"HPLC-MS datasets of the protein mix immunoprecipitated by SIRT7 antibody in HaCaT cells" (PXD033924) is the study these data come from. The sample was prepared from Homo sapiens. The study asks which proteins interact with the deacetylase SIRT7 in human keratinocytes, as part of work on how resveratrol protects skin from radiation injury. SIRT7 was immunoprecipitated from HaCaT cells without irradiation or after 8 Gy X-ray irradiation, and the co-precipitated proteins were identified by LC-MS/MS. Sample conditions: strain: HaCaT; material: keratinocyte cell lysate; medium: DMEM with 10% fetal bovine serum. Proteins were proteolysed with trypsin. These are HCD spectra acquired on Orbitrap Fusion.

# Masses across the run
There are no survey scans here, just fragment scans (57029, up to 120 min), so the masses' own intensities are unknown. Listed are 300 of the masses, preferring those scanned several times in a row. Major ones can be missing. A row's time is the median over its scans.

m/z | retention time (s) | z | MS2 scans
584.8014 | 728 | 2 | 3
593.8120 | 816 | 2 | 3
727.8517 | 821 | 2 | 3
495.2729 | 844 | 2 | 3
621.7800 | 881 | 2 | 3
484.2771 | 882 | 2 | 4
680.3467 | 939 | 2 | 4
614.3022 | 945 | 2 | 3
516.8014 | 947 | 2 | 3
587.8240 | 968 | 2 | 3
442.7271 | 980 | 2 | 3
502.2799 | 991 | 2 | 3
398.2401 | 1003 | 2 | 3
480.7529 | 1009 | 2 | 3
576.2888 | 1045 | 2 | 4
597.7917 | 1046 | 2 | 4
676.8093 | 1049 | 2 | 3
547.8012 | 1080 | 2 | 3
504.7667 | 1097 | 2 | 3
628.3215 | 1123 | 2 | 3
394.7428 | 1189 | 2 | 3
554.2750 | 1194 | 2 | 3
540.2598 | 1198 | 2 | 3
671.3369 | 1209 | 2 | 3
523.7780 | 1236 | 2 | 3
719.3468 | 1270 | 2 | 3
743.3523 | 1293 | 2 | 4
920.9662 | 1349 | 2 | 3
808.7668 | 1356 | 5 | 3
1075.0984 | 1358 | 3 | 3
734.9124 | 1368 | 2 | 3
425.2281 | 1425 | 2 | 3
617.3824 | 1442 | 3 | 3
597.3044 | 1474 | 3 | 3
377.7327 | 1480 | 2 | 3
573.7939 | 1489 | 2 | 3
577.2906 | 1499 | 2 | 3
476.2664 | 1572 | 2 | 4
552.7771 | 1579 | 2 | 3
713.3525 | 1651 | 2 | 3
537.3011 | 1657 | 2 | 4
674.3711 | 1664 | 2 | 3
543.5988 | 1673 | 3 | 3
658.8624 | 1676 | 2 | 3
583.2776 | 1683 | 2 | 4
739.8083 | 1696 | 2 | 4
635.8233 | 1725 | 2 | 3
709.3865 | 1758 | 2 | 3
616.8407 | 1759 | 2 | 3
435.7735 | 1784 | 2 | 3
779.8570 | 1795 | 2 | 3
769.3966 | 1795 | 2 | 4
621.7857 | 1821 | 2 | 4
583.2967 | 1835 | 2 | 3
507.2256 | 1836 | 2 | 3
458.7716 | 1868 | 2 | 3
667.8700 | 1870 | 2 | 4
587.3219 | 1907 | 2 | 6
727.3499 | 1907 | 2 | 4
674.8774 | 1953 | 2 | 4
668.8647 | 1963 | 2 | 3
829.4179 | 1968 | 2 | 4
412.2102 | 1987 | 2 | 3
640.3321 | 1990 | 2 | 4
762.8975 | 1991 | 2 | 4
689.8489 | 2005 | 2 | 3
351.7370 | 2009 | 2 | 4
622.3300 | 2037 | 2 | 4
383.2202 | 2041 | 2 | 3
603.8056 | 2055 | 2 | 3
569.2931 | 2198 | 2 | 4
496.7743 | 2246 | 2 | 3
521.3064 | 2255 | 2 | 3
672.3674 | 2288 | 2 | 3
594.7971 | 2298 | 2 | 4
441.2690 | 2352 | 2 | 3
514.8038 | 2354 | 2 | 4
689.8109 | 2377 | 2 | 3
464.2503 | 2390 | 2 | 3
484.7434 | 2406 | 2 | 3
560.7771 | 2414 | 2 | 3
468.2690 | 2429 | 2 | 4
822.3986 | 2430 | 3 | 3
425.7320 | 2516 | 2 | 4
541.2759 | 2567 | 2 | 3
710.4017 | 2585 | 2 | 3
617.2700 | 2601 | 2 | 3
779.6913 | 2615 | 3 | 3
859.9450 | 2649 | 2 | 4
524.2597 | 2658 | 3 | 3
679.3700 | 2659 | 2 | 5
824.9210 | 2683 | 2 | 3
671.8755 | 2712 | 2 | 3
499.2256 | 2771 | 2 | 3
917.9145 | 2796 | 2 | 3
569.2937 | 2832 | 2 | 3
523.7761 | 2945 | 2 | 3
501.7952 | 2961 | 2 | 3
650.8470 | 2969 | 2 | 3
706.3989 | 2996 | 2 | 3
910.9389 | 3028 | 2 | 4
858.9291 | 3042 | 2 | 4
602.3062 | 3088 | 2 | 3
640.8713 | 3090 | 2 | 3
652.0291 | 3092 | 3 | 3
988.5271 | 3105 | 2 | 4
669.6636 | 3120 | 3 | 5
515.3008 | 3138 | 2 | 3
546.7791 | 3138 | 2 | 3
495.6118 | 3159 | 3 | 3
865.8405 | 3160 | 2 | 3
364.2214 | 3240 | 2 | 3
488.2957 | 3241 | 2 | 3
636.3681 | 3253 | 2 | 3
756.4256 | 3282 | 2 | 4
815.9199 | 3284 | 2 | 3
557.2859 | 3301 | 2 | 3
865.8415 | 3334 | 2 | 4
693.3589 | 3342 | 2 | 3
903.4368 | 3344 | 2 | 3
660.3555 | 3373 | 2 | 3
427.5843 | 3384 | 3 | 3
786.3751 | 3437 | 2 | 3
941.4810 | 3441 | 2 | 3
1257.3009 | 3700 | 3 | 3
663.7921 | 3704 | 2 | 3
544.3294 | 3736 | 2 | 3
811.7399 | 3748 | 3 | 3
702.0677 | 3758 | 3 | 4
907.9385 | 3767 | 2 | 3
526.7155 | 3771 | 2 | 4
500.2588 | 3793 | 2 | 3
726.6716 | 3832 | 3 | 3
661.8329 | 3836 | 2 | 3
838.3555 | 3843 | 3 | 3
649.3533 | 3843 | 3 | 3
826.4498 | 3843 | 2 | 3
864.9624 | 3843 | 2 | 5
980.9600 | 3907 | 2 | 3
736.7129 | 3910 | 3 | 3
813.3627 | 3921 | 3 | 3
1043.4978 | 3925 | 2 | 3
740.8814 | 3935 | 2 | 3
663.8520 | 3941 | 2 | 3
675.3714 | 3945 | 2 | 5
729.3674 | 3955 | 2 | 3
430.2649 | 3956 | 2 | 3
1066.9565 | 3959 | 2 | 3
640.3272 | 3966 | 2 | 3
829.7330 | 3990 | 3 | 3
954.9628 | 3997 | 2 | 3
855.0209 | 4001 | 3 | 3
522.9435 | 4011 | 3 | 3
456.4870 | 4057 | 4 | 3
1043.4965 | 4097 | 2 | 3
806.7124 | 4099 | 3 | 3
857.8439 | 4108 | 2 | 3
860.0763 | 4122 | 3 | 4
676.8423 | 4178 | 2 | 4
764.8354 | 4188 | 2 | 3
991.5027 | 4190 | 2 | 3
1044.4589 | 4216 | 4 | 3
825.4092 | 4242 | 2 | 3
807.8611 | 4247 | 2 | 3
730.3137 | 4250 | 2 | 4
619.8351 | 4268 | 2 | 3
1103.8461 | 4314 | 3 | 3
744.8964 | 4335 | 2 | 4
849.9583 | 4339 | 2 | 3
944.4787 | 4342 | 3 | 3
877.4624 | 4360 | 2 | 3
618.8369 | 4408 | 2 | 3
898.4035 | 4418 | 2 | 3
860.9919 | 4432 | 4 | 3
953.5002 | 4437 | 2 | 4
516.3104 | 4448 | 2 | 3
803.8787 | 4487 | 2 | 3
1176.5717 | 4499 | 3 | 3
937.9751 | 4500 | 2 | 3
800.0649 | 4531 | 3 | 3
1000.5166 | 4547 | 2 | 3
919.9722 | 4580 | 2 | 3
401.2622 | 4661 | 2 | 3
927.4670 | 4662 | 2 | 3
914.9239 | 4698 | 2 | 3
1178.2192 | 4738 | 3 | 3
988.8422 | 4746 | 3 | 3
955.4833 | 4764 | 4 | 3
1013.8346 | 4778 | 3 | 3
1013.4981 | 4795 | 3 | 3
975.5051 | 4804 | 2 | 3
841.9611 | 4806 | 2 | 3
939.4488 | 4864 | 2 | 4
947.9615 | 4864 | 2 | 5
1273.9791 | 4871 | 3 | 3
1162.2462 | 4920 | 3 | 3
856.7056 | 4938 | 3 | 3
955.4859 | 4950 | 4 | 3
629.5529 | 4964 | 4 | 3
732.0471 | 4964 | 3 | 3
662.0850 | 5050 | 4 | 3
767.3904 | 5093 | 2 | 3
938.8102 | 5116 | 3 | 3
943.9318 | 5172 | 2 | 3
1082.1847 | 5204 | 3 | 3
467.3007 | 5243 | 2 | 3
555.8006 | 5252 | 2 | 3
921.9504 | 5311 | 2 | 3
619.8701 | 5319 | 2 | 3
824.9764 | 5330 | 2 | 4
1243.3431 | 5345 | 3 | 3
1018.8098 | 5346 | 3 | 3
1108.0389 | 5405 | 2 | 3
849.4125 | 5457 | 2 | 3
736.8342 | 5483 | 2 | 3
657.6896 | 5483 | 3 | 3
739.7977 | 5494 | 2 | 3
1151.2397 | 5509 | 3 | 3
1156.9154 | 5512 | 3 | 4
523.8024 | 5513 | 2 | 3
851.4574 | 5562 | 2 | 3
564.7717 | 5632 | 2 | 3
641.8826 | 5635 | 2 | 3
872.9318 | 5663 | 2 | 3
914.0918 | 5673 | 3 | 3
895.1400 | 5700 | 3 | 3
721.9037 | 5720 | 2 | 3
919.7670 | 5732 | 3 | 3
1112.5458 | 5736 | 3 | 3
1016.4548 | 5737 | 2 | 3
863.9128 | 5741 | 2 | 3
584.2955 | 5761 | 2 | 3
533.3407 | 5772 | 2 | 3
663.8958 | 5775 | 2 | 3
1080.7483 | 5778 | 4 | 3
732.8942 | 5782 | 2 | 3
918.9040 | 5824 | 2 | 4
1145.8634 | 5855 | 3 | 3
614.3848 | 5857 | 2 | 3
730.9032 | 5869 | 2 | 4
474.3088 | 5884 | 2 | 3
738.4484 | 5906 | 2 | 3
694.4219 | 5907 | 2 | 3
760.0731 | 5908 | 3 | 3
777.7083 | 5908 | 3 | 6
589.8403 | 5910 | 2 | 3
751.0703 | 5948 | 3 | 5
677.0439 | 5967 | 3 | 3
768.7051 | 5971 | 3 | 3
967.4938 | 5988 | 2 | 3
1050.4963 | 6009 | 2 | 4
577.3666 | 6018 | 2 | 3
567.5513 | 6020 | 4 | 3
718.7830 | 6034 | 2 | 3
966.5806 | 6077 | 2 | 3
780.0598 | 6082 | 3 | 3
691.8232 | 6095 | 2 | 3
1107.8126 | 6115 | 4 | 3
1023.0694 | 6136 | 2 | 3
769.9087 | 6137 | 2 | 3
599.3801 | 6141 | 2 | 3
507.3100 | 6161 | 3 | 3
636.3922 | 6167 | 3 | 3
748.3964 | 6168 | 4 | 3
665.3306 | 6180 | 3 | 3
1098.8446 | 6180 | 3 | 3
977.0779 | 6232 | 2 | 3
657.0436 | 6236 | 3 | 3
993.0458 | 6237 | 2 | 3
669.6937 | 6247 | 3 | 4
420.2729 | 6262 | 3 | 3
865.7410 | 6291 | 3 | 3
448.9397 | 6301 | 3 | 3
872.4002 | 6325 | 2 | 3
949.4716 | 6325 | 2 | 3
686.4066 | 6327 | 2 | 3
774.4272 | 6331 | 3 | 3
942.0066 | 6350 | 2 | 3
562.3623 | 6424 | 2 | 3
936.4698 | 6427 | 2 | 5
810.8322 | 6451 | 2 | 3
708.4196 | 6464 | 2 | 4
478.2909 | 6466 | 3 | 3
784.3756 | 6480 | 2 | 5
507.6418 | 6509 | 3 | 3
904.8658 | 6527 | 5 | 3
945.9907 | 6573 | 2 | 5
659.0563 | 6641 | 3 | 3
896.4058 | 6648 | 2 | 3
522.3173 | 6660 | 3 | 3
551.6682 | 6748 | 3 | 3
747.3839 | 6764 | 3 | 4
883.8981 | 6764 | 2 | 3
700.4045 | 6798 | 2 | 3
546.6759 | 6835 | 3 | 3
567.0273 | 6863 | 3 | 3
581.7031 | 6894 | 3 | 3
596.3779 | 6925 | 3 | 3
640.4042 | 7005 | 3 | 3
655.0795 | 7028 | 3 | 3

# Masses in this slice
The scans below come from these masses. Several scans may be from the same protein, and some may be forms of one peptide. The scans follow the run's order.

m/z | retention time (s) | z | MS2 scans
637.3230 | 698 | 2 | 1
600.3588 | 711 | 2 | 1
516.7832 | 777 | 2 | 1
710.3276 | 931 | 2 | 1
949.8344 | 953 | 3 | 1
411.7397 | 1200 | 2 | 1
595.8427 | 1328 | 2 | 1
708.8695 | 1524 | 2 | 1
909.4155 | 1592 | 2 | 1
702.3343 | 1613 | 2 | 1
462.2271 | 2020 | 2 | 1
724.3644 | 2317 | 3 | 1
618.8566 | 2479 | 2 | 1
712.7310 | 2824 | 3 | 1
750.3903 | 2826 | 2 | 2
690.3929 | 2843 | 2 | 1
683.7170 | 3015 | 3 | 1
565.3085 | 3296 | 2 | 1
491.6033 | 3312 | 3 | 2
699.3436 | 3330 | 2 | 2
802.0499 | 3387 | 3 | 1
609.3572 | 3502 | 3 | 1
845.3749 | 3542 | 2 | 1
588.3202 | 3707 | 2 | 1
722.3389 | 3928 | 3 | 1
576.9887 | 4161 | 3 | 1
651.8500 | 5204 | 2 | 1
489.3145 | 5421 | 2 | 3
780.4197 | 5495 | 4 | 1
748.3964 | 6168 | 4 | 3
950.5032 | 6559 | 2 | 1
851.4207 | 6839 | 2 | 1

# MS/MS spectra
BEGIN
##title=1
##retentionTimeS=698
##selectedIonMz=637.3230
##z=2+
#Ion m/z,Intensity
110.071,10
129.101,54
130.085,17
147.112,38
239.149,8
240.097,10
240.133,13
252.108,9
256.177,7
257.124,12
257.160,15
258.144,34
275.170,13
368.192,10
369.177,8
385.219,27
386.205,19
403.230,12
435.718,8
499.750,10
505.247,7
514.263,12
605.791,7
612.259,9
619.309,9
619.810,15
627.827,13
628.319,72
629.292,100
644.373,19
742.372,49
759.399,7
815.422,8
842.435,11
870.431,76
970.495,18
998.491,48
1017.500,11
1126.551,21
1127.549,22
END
Interpreted peaks: y1 +K at 147.112 | y2 +Q at 275.170 | y3 +Q at 403.230 | y5 +IQ at 644.373 | y6 +D at 759.399 | b2 +RV at 256.177 | b3 +E at 385.219 | b4 +E at 514.263 | b5 +D at 629.292 | b6 +I at 742.372 | b7 +Q at 870.431 | b7++ at 435.718 | b8 +Q at 998.491 | b8++ at 499.750 | b9 +Q at 1126.551 | y1-H2O at 129.101 | y1-NH3 at 130.085 | y2-H2O at 257.160 | y2-NH3 at 258.144 | y3-NH3 at 386.205 | b2-NH3 at 239.149 | b3-NH3 at 368.192 | b5-NH3 at 612.259 | a7 at 842.435 | a8 at 970.495 | prec-H2O++ at 627.827 | prec-NH3++ at 628.319 | int(QQ) at 257.124 | b9 M+1 at 1127.549
Putative peptide: RVEEDIQQQK at M+1
P(correct): 90%
From: Desmoplakin (DSP, P15924)

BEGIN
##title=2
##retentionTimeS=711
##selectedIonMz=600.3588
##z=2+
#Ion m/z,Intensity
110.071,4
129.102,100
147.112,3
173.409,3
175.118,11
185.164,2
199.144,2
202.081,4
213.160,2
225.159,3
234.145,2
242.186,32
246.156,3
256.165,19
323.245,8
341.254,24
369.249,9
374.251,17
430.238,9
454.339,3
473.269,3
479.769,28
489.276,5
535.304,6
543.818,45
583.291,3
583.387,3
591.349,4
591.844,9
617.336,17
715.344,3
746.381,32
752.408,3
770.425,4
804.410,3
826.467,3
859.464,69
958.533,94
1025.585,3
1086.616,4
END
Interpreted peaks: y1 +R at 175.118 | y2 +A at 246.156 | y3 +K at 374.251 | y4 +D at 489.276 | y5 +Q at 617.336 | y6 +E at 746.381 | y7 +L at 859.464 | y7++ at 430.238 | y8 +V at 958.533 | y8++ at 479.769 | y9 +K at 1086.616 | y9++ at 543.818 | b2 +IK at 242.186 | b3 +V at 341.254 | b4 +L at 454.339 | b5 +E at 583.387 | b7 +QD at 826.467 | y9-NH3++ at 535.304 | b2-NH3 at 225.159 | b3-H2O at 323.245 | prec-H2O++ at 591.349 | prec-NH3++ at 591.844 | int(VL-CO) at 185.164 | int(VL) at 213.160
Putative peptide: IKVLEQDKAR
P(correct): 99%
From: Desmoplakin (DSP, P15924)

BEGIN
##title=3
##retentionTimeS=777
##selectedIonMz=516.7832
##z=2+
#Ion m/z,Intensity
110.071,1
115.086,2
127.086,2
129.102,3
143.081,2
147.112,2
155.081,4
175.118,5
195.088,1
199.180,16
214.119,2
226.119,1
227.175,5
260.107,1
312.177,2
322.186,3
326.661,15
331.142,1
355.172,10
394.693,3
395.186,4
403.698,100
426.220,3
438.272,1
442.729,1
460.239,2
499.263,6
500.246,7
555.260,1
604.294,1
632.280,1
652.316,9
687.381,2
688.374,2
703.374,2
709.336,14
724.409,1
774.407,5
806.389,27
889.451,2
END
Interpreted peaks: y1 +R at 175.118 | y2 +H at 312.177 | y3 +N at 426.220 | y4 +E at 555.260 | y5 +P at 652.316 | y5++ at 326.661 | y6 +G at 709.336 | y6++ at 355.172 | y7 +P at 806.389 | y7++ at 403.698 | y8++ +L at 460.239 | b2 +LL at 227.175 | y7-H2O++ at 394.693 | y7-NH3++ at 395.186 | b7-H2O at 703.374 | a2 at 199.180 | int(PG-CO) at 127.086 | int(PG) at 155.081 | int(PGPENH) at 632.280 | immonium H at 110.071
Putative peptide: LLPGPENHR
P(correct): 99%
From: Proline-, glutamic acid- and leucine-rich protein 1 (PELP1, Q8IZL8)

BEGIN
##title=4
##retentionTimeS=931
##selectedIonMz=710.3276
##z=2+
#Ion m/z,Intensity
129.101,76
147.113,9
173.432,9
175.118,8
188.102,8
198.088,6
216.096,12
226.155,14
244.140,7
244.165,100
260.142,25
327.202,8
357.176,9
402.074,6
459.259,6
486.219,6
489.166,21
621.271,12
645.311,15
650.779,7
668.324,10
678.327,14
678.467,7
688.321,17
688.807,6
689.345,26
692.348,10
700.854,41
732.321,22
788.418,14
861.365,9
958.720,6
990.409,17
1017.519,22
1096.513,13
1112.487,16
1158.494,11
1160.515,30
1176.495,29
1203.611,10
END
Interpreted peaks: y1 +K at 147.113 | y2 +P at 244.165 | y6 at 732.321 | y7 +E at 861.365 | y8 +E at 990.409 | y10 +GL at 1160.515 | b2 +MK at 260.142 | b10 at 1176.495 | y1-H2O at 129.101 | y2-H2O at 226.155 | y6-CH4SO at 668.324 | y10-CH4SO at 1096.513 | b10-CH4SO at 1112.487 | prec-CH4SO++ at 678.327 | int(PEM[+15.9949]D) at 489.166
Putative peptide: MKGLEEPEM[+15.9949]DPK
P(correct): 99%
From: Heterogeneous nuclear ribonucleoprotein U-like protein 2 (HNRNPUL2, Q1KMD3)
Looks chimeric with: QSSVTQVTEQSPK [z=2] - b2 at 216.096 | y4 at 459.259 | y6 at 689.345 | y7 at 788.418 | y9 at 1017.519

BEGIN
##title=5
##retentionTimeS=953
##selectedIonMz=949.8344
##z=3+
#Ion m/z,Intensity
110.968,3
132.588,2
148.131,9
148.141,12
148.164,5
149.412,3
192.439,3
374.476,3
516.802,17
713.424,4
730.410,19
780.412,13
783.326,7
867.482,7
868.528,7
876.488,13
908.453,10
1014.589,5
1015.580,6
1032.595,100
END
Interpreted peaks: y9 at 1032.595 | y9++ at 516.802 | b6 at 730.410 | b9 +VVS at 1015.580 | b15++ at 908.453 | y9-H2O at 1014.589
Putative peptide: FLLLENVVSQYTHPC[+71.0371]VLDLKMGTR
P(correct): 60%
From: Inositol hexakisphosphate kinase 3 (IP6K3, Q96PC2), if the peptide is right

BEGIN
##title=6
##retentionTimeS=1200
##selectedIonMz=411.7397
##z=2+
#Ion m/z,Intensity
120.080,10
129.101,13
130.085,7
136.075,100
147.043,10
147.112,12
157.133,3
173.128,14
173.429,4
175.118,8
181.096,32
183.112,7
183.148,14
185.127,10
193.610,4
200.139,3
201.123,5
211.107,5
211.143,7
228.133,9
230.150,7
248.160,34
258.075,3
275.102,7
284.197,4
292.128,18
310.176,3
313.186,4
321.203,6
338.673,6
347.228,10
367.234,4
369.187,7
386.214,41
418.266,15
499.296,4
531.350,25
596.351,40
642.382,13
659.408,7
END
Interpreted peaks: y1 +K at 147.112 | y2 +T at 248.160 | y3 +V at 347.228 | y4 +A at 418.266 | y5 +I at 531.350 | y6 +Q at 659.408 | b2 +YQ at 292.128 | y1-H2O at 129.101 | y1-NH3 at 130.085 | y2-H2O at 230.150 | y4-NH3++ at 201.123 | y6-NH3 at 642.382 | y6-H2O++ at 321.203 | b2-NH3 at 275.102 | int(IA-CO) at 157.133 | int(IA) at 185.127 | int(IAV) at 284.197 | int(QIA) at 313.186 | immonium Y at 136.075
Putative peptide: YQIAVTK
P(correct): 95%
From: Structural maintenance of chromosomes protein 1A (SMC1A, Q14683) (or a close relative)

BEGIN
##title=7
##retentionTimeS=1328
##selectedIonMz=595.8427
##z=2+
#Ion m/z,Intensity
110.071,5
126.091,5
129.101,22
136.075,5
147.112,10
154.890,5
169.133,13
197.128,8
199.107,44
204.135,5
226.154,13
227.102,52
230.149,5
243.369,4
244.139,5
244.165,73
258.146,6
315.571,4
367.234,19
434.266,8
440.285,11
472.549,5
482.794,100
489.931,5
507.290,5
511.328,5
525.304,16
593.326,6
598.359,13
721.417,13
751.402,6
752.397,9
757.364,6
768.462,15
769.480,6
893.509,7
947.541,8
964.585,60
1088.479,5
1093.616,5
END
Interpreted peaks: y1 +K at 147.112 | y2 +P at 244.165 | y4 +PV at 440.285 | y5 +A at 511.328 | y6 +S at 598.359 | y7 +K[+42.0106] at 768.462 | y8++ +V at 434.266 | y9 +P at 964.585 | y9++ at 482.794 | y10 +E at 1093.616 | b2 +PE at 227.102 | b5 +PVK[+42.0106] at 593.326 | b7 +SA at 751.402 | y1-H2O at 129.101 | y2-H2O at 226.154 | y9-NH3 at 947.541 | a2 at 199.107 | int(PV-CO) at 169.133 | int(PV) at 197.128 | int(K[+42.0106]S-CO) at 230.149 | int(K[+42.0106]S) at 258.146 | int(PVK[+42.0106]) at 367.234 | int(PVK[+42.0106]SA) at 525.304 | immonium K(ac)-NH3 at 126.091
Putative peptide: PEPVK[+42.0106]SAPVPK
P(correct): 99%
From: Histone H2B type 1-M (H2BC14, Q99879)

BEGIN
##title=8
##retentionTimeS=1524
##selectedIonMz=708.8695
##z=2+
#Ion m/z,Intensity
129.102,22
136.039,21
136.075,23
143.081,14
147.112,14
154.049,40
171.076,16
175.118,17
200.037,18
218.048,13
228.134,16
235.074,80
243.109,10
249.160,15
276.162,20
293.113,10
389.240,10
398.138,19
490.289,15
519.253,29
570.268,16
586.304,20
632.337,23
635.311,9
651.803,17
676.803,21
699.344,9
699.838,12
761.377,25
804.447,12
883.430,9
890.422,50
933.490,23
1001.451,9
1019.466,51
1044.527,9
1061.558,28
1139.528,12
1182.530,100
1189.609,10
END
Interpreted peaks: y1 +K at 147.112 | y3 +LE at 389.240 | y4 +T at 490.289 | y7 +NSL at 804.447 | y8 +E at 933.490 | y9 +Q at 1061.558 | y10 +Q at 1189.609 | b2 +IN at 228.134 | y1-H2O at 129.102 | y9-NH3 at 1044.527 | y10-H2O++ at 586.304
Putative peptide: INQQENSLTLEK
P(correct): 99%
From: Centromere protein F (CENPF, P49454)
Looks chimeric with: SM[+15.9949]YEEEINETR [z=2] - y1 at 175.118 | b2 at 235.074 | b3 at 398.138 | y4 at 519.253 | y5 at 632.337 | y6 at 761.377 | y7 at 890.422 | y8 at 1019.466 | y9 at 1182.530

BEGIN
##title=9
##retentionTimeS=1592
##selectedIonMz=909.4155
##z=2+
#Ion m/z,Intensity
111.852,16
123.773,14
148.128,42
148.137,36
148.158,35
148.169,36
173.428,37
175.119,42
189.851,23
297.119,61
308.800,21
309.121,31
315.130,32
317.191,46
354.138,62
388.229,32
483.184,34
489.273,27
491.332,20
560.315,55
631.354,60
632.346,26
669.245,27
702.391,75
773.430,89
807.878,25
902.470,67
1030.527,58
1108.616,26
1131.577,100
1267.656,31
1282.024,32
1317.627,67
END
Interpreted peaks: y1 +R at 175.119 | y3 +AA at 317.191 | y4 +A at 388.229 | y5 +T at 489.273 | y6 +A at 560.315 | y7 +A at 631.354 | y8 +A at 702.391 | y9 +A at 773.430 | y10 +E at 902.470 | y11 +Q at 1030.527 | y12 +T at 1131.577 | y14 +GE at 1317.627 | b3 +EGQ at 315.130 | y17-NH3++ at 807.878 | b3-H2O at 297.119 | b4-H2O at 354.138 | b5-H2O at 483.184 | b7-H2O at 669.245
Putative peptide: EGQGEGETQEAAAATAAAR
P(correct): 99%
From: Epiplakin (EPPK1, P58107)

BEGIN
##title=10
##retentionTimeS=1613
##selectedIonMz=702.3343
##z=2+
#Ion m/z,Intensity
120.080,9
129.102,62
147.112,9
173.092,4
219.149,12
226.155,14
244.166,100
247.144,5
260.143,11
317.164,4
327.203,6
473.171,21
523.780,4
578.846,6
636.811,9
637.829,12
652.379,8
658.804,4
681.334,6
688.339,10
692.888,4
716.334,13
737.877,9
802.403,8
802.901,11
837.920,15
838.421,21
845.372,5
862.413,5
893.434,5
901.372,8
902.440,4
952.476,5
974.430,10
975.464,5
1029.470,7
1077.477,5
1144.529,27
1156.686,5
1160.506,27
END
Relative to scan 4, this peptide measures about 15.99 Da lighter. Recurring here: scan 4's b2, y1 and y2. Shifted by that mass: scan 4's b10 to 1160.506, y6 to 716.334, y7 to 845.372, y8 to 974.430, y10 to 1144.529.
Interpreted peaks: y1 +K at 147.112 | y2 +P at 244.166 | y6 at 716.334 | y7 +E at 845.372 | y8 +E at 974.430 | y10 +GL at 1144.529 | y11++ +K at 636.811 | b2 +MK at 260.143 | b3 +G at 317.164 | b6 +LEE at 688.339 | b10 at 1160.506 | y1-H2O at 129.102 | y2-H2O at 226.155 | int(PEMD) at 473.171
Putative peptide: MKGLEEPEMDPK
P(correct): 99%
From: Heterogeneous nuclear ribonucleoprotein U-like protein 2 (HNRNPUL2, Q1KMD3)

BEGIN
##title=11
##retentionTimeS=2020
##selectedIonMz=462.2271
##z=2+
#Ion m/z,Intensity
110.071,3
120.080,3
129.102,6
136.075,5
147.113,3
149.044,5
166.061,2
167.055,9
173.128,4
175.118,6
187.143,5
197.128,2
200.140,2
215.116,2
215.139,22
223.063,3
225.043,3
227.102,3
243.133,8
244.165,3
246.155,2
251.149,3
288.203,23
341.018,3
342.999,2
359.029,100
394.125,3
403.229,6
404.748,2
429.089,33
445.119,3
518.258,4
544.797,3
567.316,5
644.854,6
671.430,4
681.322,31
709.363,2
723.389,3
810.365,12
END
Interpreted peaks: y1 +R at 175.118 | y2 +L at 288.203 | y3 +D at 403.229 | y4 +D at 518.258 | y5 +Y at 681.322 | y6 +E at 810.365 | b2 +LE at 243.133 | a2 at 215.139 | int(YDD) at 394.125 | immonium Y at 136.075
Putative peptide: LEYDDLR
P(correct): 99%
From: Desmoplakin (DSP, P15924)

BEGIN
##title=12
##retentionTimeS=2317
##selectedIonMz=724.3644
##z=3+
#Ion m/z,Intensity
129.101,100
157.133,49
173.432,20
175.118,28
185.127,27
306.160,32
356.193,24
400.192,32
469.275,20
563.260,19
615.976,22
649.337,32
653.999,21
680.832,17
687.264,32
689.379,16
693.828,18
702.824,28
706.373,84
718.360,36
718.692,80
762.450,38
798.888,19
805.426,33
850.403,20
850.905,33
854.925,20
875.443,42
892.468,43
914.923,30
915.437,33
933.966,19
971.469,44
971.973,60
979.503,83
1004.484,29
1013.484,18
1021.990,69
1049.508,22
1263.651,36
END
Interpreted peaks: y1 +R at 175.118 | y2 +M at 306.160 | y4 +QE at 563.260 | y7 +AQI at 875.443 | y8 +E at 1004.484 | y14++ at 850.403 | y15++ +E at 914.923 | y16++ +L at 971.469 | y17++ +T at 1021.990 | y17-NH3++ at 1013.484 | prec-H2O+++ at 718.360 | prec-NH3+++ at 718.692 | y14++ M+1 at 850.905 | y16++ M+1 at 971.973
Putative peptide: KTLEEEAKTHEAQIQEMR
P(correct): 99%
From: Myosin-9 (MYH9, P35579)
Looks chimeric with: AIGGGLSSVGGGSSTIK [z=2] - b2 at 185.127 | b5 at 356.193 | b6 at 469.275 | y8 at 706.373 | y10 at 892.468 | y11 at 979.503 | y15 at 1263.651

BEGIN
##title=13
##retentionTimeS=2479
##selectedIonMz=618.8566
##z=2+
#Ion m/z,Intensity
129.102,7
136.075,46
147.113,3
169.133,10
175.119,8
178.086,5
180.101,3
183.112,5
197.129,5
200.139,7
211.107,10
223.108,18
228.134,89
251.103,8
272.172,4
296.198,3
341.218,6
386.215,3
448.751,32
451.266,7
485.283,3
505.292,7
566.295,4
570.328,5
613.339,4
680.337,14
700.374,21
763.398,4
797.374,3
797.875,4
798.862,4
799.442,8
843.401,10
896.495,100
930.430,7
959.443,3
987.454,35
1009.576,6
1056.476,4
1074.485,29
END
Interpreted peaks: y1 +R at 175.119 | y2 +P at 272.172 | y3 +N at 386.215 | y4 +V at 485.283 | y5 +Q at 613.339 | y6 +S at 700.374 | y7 +V at 799.442 | y8 +P at 896.495 | y8++ at 448.751 | y9 +I at 1009.576 | y9++ at 505.292 | b2 +LN at 228.134 | b3 +I at 341.218 | b2-NH3 at 211.107 | a2 at 200.139 | int(PV-CO) at 169.133 | int(PV) at 197.129
Putative peptide: LNIPVSQVNPR
P(correct): 99%
From: Sodium/potassium-transporting ATPase subunit alpha-1 (ATP1A1, P05023) (or a close relative)
Looks chimeric with: YSGSYNDYLR [z=2] - b2 at 251.103 | y3 at 451.266 | y4 at 566.295 | y5 at 680.337 | y6 at 843.401 | y7 at 930.430 | y8 at 987.454 | y9 at 1074.485

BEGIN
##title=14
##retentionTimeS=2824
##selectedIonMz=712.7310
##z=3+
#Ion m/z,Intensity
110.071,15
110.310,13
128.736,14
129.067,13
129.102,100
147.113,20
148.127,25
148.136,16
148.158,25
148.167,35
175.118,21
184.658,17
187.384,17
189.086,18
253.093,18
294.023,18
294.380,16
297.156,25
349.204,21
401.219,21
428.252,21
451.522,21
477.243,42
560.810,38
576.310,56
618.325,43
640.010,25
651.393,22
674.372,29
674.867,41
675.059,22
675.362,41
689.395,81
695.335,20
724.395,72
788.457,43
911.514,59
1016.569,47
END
Interpreted peaks: y1 +R at 175.118 | y5 at 477.243 | y6 +V at 576.310 | y7 +L at 689.395 | y8 +V at 788.457 | y10 +DL at 1016.569 | y17++ at 911.514 | b4 at 428.252 | b10++ at 560.810 | b11++ +D at 618.325 | b12++ +L at 674.867 | b13++ +V at 724.395 | b3-H2O at 297.156 | int(ST) at 189.086 | int(HD) at 253.093 | immonium H at 110.071
Putative peptide: DAKLDKAQIHDLVLVGGSTR
P(correct): 90%
From: Heat shock 70 kDa protein 1A (HSPA1A, P0DMV8)

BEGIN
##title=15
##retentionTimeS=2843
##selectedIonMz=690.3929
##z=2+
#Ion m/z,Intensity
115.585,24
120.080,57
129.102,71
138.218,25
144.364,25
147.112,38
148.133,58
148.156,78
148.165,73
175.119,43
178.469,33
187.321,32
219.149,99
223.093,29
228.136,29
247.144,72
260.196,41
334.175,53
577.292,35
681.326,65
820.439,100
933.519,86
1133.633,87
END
Interpreted peaks: y1 +K at 147.112 | y2 +L at 260.196 | y7 at 820.439 | y8 +I at 933.519 | y10 +SI at 1133.633 | b2 +VF at 247.144 | b3 +S at 334.175 | y1-H2O at 129.102 | a2 at 219.149 | immonium F at 120.080
Putative peptide: VFSIISSEKELK
P(correct): 99%
From: Nuclear valosin-containing protein-like (NVL, O15381)

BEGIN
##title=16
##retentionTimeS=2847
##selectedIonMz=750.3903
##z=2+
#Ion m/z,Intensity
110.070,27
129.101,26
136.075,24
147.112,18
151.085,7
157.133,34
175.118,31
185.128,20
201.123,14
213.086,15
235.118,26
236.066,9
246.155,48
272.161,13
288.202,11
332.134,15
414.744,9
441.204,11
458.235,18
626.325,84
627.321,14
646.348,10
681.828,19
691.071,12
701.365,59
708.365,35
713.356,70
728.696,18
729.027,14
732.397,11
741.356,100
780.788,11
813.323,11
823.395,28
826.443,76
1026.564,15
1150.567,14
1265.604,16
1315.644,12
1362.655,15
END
Interpreted peaks: y1 +R at 175.118 | y2 +A at 246.155 | y4 +PD at 458.235 | y6 +PA at 626.325 | y7 +S at 713.356 | y8 +L at 826.443 | y10 +SI at 1026.564 | y13 +SSD at 1315.644 | b2 +AL at 185.128 | b3 +S at 272.161 | y4-NH3 at 441.204 | a2 at 157.133 | int(LS) at 201.123 | int(PD) at 213.086
Putative peptide: ALSSDSILSPAPDAR
P(correct): 99%
From: Mitotic interactor and substrate of PLK1 (MISP, Q8IVT2)

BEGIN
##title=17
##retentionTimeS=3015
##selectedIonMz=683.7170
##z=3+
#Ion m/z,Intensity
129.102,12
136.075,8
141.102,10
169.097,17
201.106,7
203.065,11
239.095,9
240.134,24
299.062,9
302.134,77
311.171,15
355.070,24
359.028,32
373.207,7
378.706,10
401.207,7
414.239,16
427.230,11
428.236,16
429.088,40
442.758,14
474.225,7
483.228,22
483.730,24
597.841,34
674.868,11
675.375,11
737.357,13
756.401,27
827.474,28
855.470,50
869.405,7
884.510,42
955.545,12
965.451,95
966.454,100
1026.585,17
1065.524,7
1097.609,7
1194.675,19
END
Interpreted peaks: y8 at 884.510 | y8++ at 442.758 | y9 +A at 955.545 | y10 +A at 1026.585 | y12 +PA at 1194.675 | y12++ at 597.841 | b7 at 756.401 | b7++ at 378.706 | b8 +V at 855.470 | b8++ at 428.236 | y1-H2O at 129.102 | a8 at 827.474 | int(PAA) at 240.134 | int(PAAA) at 311.171
Putative peptide: KREEAAAVPAAAPDDLALLK
P(correct): 90%
From: Protein LYRIC (MTDH, Q86UE4)

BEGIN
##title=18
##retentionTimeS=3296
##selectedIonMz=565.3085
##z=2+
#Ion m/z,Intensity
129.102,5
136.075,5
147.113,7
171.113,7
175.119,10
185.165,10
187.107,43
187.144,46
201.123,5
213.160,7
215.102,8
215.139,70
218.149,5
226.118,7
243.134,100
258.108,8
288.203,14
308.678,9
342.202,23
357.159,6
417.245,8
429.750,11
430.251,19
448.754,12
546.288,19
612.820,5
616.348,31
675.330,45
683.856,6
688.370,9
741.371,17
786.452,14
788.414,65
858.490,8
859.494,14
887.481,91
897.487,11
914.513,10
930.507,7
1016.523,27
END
Interpreted peaks: y1 +R at 175.119 | y2 +L at 288.203 | y3 +E at 417.245 | y4 +E at 546.288 | y5 +E at 675.330 | y6 +L at 788.414 | y7 +V at 887.481 | y8 +E at 1016.523 | b2 +IE at 243.134 | b3 +V at 342.202 | a2 at 215.139 | int(VL-CO) at 185.165 | int(VL) at 213.160
Putative peptide: IEVLEEELR
P(correct): 99%
From: Desmoplakin (DSP, P15924)

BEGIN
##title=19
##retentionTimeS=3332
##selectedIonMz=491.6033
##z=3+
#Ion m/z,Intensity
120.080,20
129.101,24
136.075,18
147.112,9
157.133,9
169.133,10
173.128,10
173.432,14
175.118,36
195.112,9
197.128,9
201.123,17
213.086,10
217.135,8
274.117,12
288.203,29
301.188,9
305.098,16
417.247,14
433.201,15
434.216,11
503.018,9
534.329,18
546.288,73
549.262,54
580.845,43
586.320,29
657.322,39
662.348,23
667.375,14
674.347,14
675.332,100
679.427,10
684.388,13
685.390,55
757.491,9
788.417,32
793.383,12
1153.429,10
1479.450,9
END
Against scan 18, the neutral mass is about 343.19 Da heavier. Shared peaks include scan 18's y1, y2, y3, y4, y5 and y6. Moved by the same mass: that scan's b2 to 586.320 (b5 here), b3 to 685.390 (b6 here).
Interpreted peaks: y1 +R at 175.118 | y2 +L at 288.203 | y3 +E at 417.247 | y4 +E at 546.288 | y5 +E at 675.332 | y6 +L at 788.417 | b5 at 586.320 | b6 +V at 685.390 | y5-H2O at 657.322 | b6-H2O at 667.375
Putative peptide: NTKIEVLEEELR
P(correct): 99%
From: Desmoplakin (DSP, P15924)

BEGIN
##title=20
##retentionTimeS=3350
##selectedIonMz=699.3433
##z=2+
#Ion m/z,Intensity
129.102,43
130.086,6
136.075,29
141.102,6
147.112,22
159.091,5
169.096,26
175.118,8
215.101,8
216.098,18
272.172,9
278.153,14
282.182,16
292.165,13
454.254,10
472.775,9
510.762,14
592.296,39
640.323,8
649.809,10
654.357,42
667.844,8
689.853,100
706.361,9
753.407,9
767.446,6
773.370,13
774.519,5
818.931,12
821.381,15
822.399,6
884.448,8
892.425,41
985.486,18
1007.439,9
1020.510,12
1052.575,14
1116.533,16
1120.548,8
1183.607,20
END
Interpreted peaks: y1 +K at 147.112 | y2 +M at 278.153 | y5 +EWL at 706.361 | y7 +AD at 892.425 | y8 +K at 1020.510 | y8++ at 510.762 | y9++ +Y at 592.296 | y10++ +D at 649.809 | b2 +VD at 215.101 | b7 at 821.381 | b8 +W at 1007.439 | b9 +L at 1120.548 | y1-H2O at 129.102 | y1-NH3 at 130.086 | immonium Y at 136.075 | immonium W at 159.091
Putative peptide: VDYKADEWLMK
P(correct): 99%
From: Myosin-9 (MYH9, P35579) (or a close relative)

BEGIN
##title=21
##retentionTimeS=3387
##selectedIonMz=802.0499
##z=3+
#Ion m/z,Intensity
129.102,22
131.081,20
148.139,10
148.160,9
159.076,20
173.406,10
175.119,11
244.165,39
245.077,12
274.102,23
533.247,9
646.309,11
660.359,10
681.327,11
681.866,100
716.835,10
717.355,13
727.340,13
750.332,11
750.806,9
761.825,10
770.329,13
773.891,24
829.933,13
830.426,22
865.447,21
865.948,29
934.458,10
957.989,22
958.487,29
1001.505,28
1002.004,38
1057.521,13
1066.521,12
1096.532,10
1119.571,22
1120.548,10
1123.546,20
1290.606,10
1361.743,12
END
Interpreted peaks: y5 at 660.359 | y9 at 1096.532 | y11 +GH at 1290.606 | y12++ +A at 681.327 | y13++ +A at 716.835 | y15++ +LL at 829.933 | y16++ +A at 865.447 | y18++ +GQ at 957.989 | y19++ +S at 1001.505 | y21++ +DE at 1123.546 | b2 +SA at 159.076 | b3 +D at 274.102 | y1-H2O at 129.102 | y20-NH3++ at 1057.521 | b14-NH3++ at 646.309 | b15-H2O++ at 727.340 | a2 at 131.081 | y16++ M+1 at 865.948 | y18++ M+1 at 958.487 | y19++ M+1 at 1002.004
Putative peptide: SADESGQALLAAGHYASDEVREK
P(correct): 99%
From: Spectrin alpha chain, non-erythrocytic 1 (SPTAN1, Q13813)

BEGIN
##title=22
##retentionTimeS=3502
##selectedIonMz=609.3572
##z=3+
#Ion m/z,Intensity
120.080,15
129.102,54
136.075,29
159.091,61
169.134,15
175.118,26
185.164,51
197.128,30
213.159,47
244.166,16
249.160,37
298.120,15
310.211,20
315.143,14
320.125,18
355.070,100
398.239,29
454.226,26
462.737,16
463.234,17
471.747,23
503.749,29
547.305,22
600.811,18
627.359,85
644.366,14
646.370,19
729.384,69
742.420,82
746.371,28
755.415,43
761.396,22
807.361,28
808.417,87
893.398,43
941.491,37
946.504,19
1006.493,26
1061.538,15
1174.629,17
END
Interpreted peaks: y1 +R at 175.118 | y5 at 547.305 | y6 +V at 646.370 | y7 +D at 761.396 | y9 +GK at 946.504 | y10 +D at 1061.538 | y11 +L at 1174.629 | y12++ +I at 644.366 | y14++ +PV at 742.420
Putative peptide: KTIPVILDGKDVVAMAR
P(correct): 99%
From: ATP-dependent RNA helicase DDX54 (DDX54, Q8TDD1)

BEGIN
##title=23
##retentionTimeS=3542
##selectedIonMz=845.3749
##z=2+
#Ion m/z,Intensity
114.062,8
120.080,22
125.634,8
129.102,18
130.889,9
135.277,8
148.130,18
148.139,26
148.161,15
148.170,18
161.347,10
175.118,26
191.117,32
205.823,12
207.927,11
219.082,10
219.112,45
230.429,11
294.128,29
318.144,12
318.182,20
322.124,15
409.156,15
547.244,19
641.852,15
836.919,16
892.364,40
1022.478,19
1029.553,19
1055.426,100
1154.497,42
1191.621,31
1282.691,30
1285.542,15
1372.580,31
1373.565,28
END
Interpreted peaks: y1 +R at 175.118 | y5 at 547.244 | y8 +SEE at 892.364 | y9 +Y at 1055.426 | y10 +V at 1154.497 | y11 +M at 1285.542 | y12 +S at 1372.580 | b2 +AF at 219.112 | b3 +V at 318.182 | a2 at 191.117 | immonium F at 120.080
Putative peptide: AFVSMVYSEEGAEDR
P(correct): 99%
From: Structural maintenance of chromosomes protein 1A (SMC1A, Q14683)

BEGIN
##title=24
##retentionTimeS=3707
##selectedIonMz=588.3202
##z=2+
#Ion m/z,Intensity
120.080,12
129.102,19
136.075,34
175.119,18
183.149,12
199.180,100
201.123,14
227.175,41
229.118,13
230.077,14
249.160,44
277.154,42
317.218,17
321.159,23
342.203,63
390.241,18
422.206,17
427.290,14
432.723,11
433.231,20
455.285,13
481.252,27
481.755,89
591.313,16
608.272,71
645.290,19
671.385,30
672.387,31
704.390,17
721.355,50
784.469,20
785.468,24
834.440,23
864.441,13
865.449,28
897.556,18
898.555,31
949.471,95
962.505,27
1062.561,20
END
Interpreted peaks: y2 +C[+71.0371]K at 321.159 | y3 +T at 422.206 | y5 +GE at 608.272 | y6 +L at 721.355 | y7 +I at 834.440 | y8 +D at 949.471 | y9 +L at 1062.561 | b2 +IL at 227.175 | b3 +D at 342.203 | b4 +I at 455.285 | y1-H2O at 129.102 | a2 at 199.180 | a4 at 427.290 | int(LD-CO) at 201.123 | int(LD) at 229.118
Putative peptide: ILDILGETC[+71.0371]K
P(correct): 90%
From: Scaffold attachment factor B2 (SAFB2, Q14151) (or a close relative)
Looks chimeric with: LYLINSPVVR [z=2] - y1 at 175.119 | b2 at 277.154 | b3 at 390.241 | y6 at 671.385 | y7 at 784.469 | y8 at 897.556

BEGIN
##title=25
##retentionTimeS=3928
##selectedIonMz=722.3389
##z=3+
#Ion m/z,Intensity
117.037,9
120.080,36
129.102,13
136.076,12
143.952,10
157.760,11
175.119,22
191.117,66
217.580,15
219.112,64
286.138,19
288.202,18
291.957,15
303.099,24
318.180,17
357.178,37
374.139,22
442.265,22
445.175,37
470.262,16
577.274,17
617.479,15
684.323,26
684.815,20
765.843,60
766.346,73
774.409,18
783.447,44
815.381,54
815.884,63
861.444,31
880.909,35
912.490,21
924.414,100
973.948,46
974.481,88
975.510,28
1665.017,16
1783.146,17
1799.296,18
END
Compared with scan 23, this peptide measures about 475.26 Da heavier. Recurring here: scan 23's b2, b3 and y1.
Interpreted peaks: y1 +R at 175.119 | y13++ at 765.843 | y14++ +V at 815.381 | y16++ +SM at 924.414 | y17++ +V at 973.948 | b2 +AF at 219.112 | b3 +V at 318.180 | a2 at 191.117 | immonium F at 120.080 | immonium Y at 136.076 | y13++ M+1 at 766.346 | y14++ M+1 at 815.884
Putative peptide: AFVSMVYSEEGAEDRTFAR
P(correct): 90%
From: Structural maintenance of chromosomes protein 1A (SMC1A, Q14683)

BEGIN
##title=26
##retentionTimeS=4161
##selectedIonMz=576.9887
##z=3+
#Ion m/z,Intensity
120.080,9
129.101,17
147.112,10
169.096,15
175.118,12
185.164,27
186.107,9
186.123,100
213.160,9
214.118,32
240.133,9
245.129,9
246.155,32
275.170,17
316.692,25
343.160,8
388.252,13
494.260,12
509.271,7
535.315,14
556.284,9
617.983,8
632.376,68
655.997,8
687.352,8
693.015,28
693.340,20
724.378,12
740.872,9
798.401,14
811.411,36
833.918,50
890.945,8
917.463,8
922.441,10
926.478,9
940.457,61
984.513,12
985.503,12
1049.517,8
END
Interpreted peaks: y1 +K at 147.112 | y3 +GA at 275.170 | y4 +I at 388.252 | y5 +F at 535.315 | y6 +P at 632.376 | y6++ at 316.692 | b2 +VL at 213.160 | b9 at 984.513 | y1-H2O at 129.101 | a2 at 185.164 | immonium F at 120.080
Putative peptide: VLQKLDDDGLPFIGAK
P(correct): 90%
From: DNA-directed RNA polymerase I subunit RPA2 (POLR1B, Q9H9Y6)
Looks chimeric with: NVESFASMLR [z=2] - y1 at 175.118 | b2 at 214.118 | b3 at 343.160 | y6 at 724.378 | y7 at 811.411 | y8 at 940.457

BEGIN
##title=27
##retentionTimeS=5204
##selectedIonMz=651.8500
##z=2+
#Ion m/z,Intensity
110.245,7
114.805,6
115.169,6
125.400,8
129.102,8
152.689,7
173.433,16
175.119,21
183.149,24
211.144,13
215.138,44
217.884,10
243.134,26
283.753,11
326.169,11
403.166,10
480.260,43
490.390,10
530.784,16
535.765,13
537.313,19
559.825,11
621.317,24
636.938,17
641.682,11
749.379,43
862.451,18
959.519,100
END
Interpreted peaks: y1 +R at 175.119 | y5 at 621.317 | y6 +Q at 749.379 | y7 +L at 862.451 | y8 +P at 959.519 | y8++ at 480.260 | y9++ +T at 530.784 | b2 +EL at 243.134 | b3-H2O at 326.169 | a2 at 215.138 | int(PL-CO) at 183.149 | int(PL) at 211.144
Putative peptide: ELTPLQAMMLR
P(correct): 99%
From: WW domain-binding protein 11 (WBP11, Q9Y2W2)

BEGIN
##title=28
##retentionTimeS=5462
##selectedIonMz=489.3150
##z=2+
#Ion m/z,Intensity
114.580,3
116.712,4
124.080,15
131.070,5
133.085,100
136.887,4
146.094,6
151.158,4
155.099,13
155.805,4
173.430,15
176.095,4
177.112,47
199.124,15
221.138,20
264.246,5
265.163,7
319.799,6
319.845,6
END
Interpreted peaks: nothing assigned
Putative peptide: not identified

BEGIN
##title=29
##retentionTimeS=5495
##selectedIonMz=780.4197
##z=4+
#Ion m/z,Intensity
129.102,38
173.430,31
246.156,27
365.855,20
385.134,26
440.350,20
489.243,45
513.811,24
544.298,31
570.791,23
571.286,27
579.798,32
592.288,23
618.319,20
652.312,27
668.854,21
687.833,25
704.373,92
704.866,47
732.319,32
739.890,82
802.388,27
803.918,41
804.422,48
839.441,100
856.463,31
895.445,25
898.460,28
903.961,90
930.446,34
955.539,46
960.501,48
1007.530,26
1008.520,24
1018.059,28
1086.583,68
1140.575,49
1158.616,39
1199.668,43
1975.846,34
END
Interpreted peaks: y7 at 895.445 | y8 +I at 1008.520 | y11++ +GGI at 618.319 | y12++ +T at 668.854 | y13++ +A at 704.373 | y14++ +A at 739.890 | y15++ +Q at 803.918 | y16++ +A at 839.441 | y17++ +E at 903.961 | y18++ +L at 960.501 | b8 at 856.463 | b9 +V at 955.539 | b10 +M at 1086.583 | b11 +L at 1199.668 | y1-H2O at 129.102 | y15++ M+1 at 804.422
Putative peptide: KLISPESTVMLLEAQAATGGIIDPHRNEK
P(correct): 90%
From: Desmoplakin (DSP, P15924)

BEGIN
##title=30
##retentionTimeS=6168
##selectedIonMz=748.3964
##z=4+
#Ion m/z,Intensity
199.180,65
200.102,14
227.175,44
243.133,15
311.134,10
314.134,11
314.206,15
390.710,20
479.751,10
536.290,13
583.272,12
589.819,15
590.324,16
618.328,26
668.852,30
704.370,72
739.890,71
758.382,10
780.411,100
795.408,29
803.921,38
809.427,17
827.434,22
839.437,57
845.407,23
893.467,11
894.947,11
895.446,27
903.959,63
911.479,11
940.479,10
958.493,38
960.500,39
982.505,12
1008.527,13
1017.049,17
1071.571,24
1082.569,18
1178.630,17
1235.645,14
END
Compared with scan 29, the neutral mass is about 128.09 Da lighter. Shared peaks include scan 29's y11++, y12++, y13++, y14++, y15++, y16++, y17++ and y18++. Moved by the same mass: scan 29's b10 to 958.493 (b9 here), b11 to 1071.571 (b10 here).
Interpreted peaks: y6 at 780.411 | y6++ at 390.710 | y7 +D at 895.446 | y8 +I at 1008.527 | y10 +GI at 1178.630 | y10++ at 589.819 | y11 +G at 1235.645 | y11++ at 618.328 | y12++ +T at 668.852 | y13++ +A at 704.370 | y14++ +A at 739.890 | y15++ +Q at 803.921 | y16++ +A at 839.437 | y17++ +E at 903.959 | y18++ +L at 960.500 | y19++ +L at 1017.049 | y20++ +M at 1082.569 | b2 +LI at 227.175 | b3 +S at 314.206 | b9 at 958.493 | b10 +L at 1071.571 | y15-NH3++ at 795.408 | y17-H2O++ at 894.947 | b9-H2O at 940.479 | a2 at 199.180 | int(AQ) at 200.102 | int(LE) at 243.133 | int(SPE) at 314.134 | y10++ M+1 at 590.324
Putative peptide: LISPESTVMLLEAQAATGGIIDPHRNEK
P(correct): 99%
From: Desmoplakin (DSP, P15924)

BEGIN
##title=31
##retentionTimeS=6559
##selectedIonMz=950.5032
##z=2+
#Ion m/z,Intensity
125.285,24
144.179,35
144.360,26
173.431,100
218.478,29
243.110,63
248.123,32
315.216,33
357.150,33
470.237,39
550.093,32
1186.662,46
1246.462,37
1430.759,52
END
Interpreted peaks: y10 at 1186.662 | y12 +ML at 1430.759 | b2 +NQ at 243.110 | b3 +N at 357.150 | b4 +L at 470.237
Putative peptide: NQNLMLELETVQQALR
P(correct): 90%
From: Centromere protein F (CENPF, P49454)

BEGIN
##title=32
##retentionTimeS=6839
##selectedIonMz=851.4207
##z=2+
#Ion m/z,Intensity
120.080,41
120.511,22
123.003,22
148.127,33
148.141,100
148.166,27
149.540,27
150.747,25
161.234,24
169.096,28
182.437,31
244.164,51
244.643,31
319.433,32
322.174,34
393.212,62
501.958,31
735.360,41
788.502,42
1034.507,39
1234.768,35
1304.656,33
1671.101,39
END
Interpreted peaks: y2 +PK at 244.164 | y6 at 735.360 | y9 +EGI at 1034.507 | b3 +[-17.0265]-QLP at 322.174 | b4 +A at 393.212 | immonium F at 120.080
Putative peptide: [-17.0265]-QLPAFQEGIMSWSPK
P(correct): 90%
From: Bromodomain adjacent to zinc finger domain protein 2A (BAZ2A, Q9UIF9)

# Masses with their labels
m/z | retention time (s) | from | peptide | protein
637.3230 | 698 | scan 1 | RVEEDIQQQK at M+1 | DSP
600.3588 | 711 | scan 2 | IKVLEQDKAR | DSP
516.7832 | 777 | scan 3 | LLPGPENHR | PELP1
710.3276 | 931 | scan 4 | MKGLEEPEM[+15.9949]DPK | HNRNPUL2
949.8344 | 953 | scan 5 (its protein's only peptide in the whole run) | FLLLENVVSQYTHPC[+71.0371]VLDLKMGTR (uncertain) | IP6K3, if the peptide is right (rests on one peptide)
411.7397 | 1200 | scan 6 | YQIAVTK | SMC1A (or a close relative)
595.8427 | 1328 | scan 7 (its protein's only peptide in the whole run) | PEPVK[+42.0106]SAPVPK | H2BC14 (rests on one peptide)
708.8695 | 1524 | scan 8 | INQQENSLTLEK | CENPF
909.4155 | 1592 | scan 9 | EGQGEGETQEAAAATAAAR | EPPK1
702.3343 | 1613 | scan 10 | MKGLEEPEMDPK | HNRNPUL2
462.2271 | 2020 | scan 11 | LEYDDLR | DSP
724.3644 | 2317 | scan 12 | KTLEEEAKTHEAQIQEMR | MYH9
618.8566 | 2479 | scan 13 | LNIPVSQVNPR | ATP1A1 (or a close relative)
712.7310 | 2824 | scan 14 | DAKLDKAQIHDLVLVGGSTR | HSPA1A
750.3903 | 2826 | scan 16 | ALSSDSILSPAPDAR | MISP
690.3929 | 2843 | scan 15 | VFSIISSEKELK | NVL
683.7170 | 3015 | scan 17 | KREEAAAVPAAAPDDLALLK | MTDH
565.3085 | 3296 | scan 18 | IEVLEEELR | DSP
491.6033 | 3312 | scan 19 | NTKIEVLEEELR | DSP
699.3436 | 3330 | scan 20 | VDYKADEWLMK | MYH9 (or a close relative)
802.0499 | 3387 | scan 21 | SADESGQALLAAGHYASDEVREK | SPTAN1
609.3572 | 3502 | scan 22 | KTIPVILDGKDVVAMAR | DDX54
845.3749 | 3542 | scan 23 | AFVSMVYSEEGAEDR | SMC1A
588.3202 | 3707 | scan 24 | ILDILGETC[+71.0371]K | SAFB2 (or a close relative)
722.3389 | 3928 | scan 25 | AFVSMVYSEEGAEDRTFAR | SMC1A
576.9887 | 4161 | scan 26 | VLQKLDDDGLPFIGAK | POLR1B
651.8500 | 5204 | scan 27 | ELTPLQAMMLR | WBP11
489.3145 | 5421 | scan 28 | likely an ethoxylated polymer, in a series 44.026 Da apart in neutral mass | -
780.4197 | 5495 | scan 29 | KLISPESTVMLLEAQAATGGIIDPHRNEK | DSP
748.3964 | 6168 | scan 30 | LISPESTVMLLEAQAATGGIIDPHRNEK | DSP
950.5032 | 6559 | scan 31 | NQNLMLELETVQQALR | CENPF
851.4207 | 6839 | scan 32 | [-17.0265]-QLPAFQEGIMSWSPK | BAZ2A

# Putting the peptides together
- Scans 1, 2, 11, 18, 19, 29 and 30: 7 peptides of Desmoplakin (DSP, P15924). These scans cover residues 1031-1042, 1425-1434, 1729-1735, 1819-1828 and 2038-2066 of its 2871 residues.
- Scans 6, 23 and 25: 3 peptides of Structural maintenance of chromosomes protein 1A (SMC1A, Q14683). These scans cover residues 78-96 and 530-536 of its 1233 residues. 1 of the peptides could also come from a close relative.
- Scans 8 and 31: 2 peptides of Centromere protein F (CENPF, P49454). These scans cover residues 544-555 and 1096-1111 of its 3114 residues.
- Scans 12 and 20: 2 peptides of Myosin-9 (MYH9, P35579). These scans cover residues 577-587 and 1174-1191 of its 1960 residues. 1 of the peptides could also come from a close relative.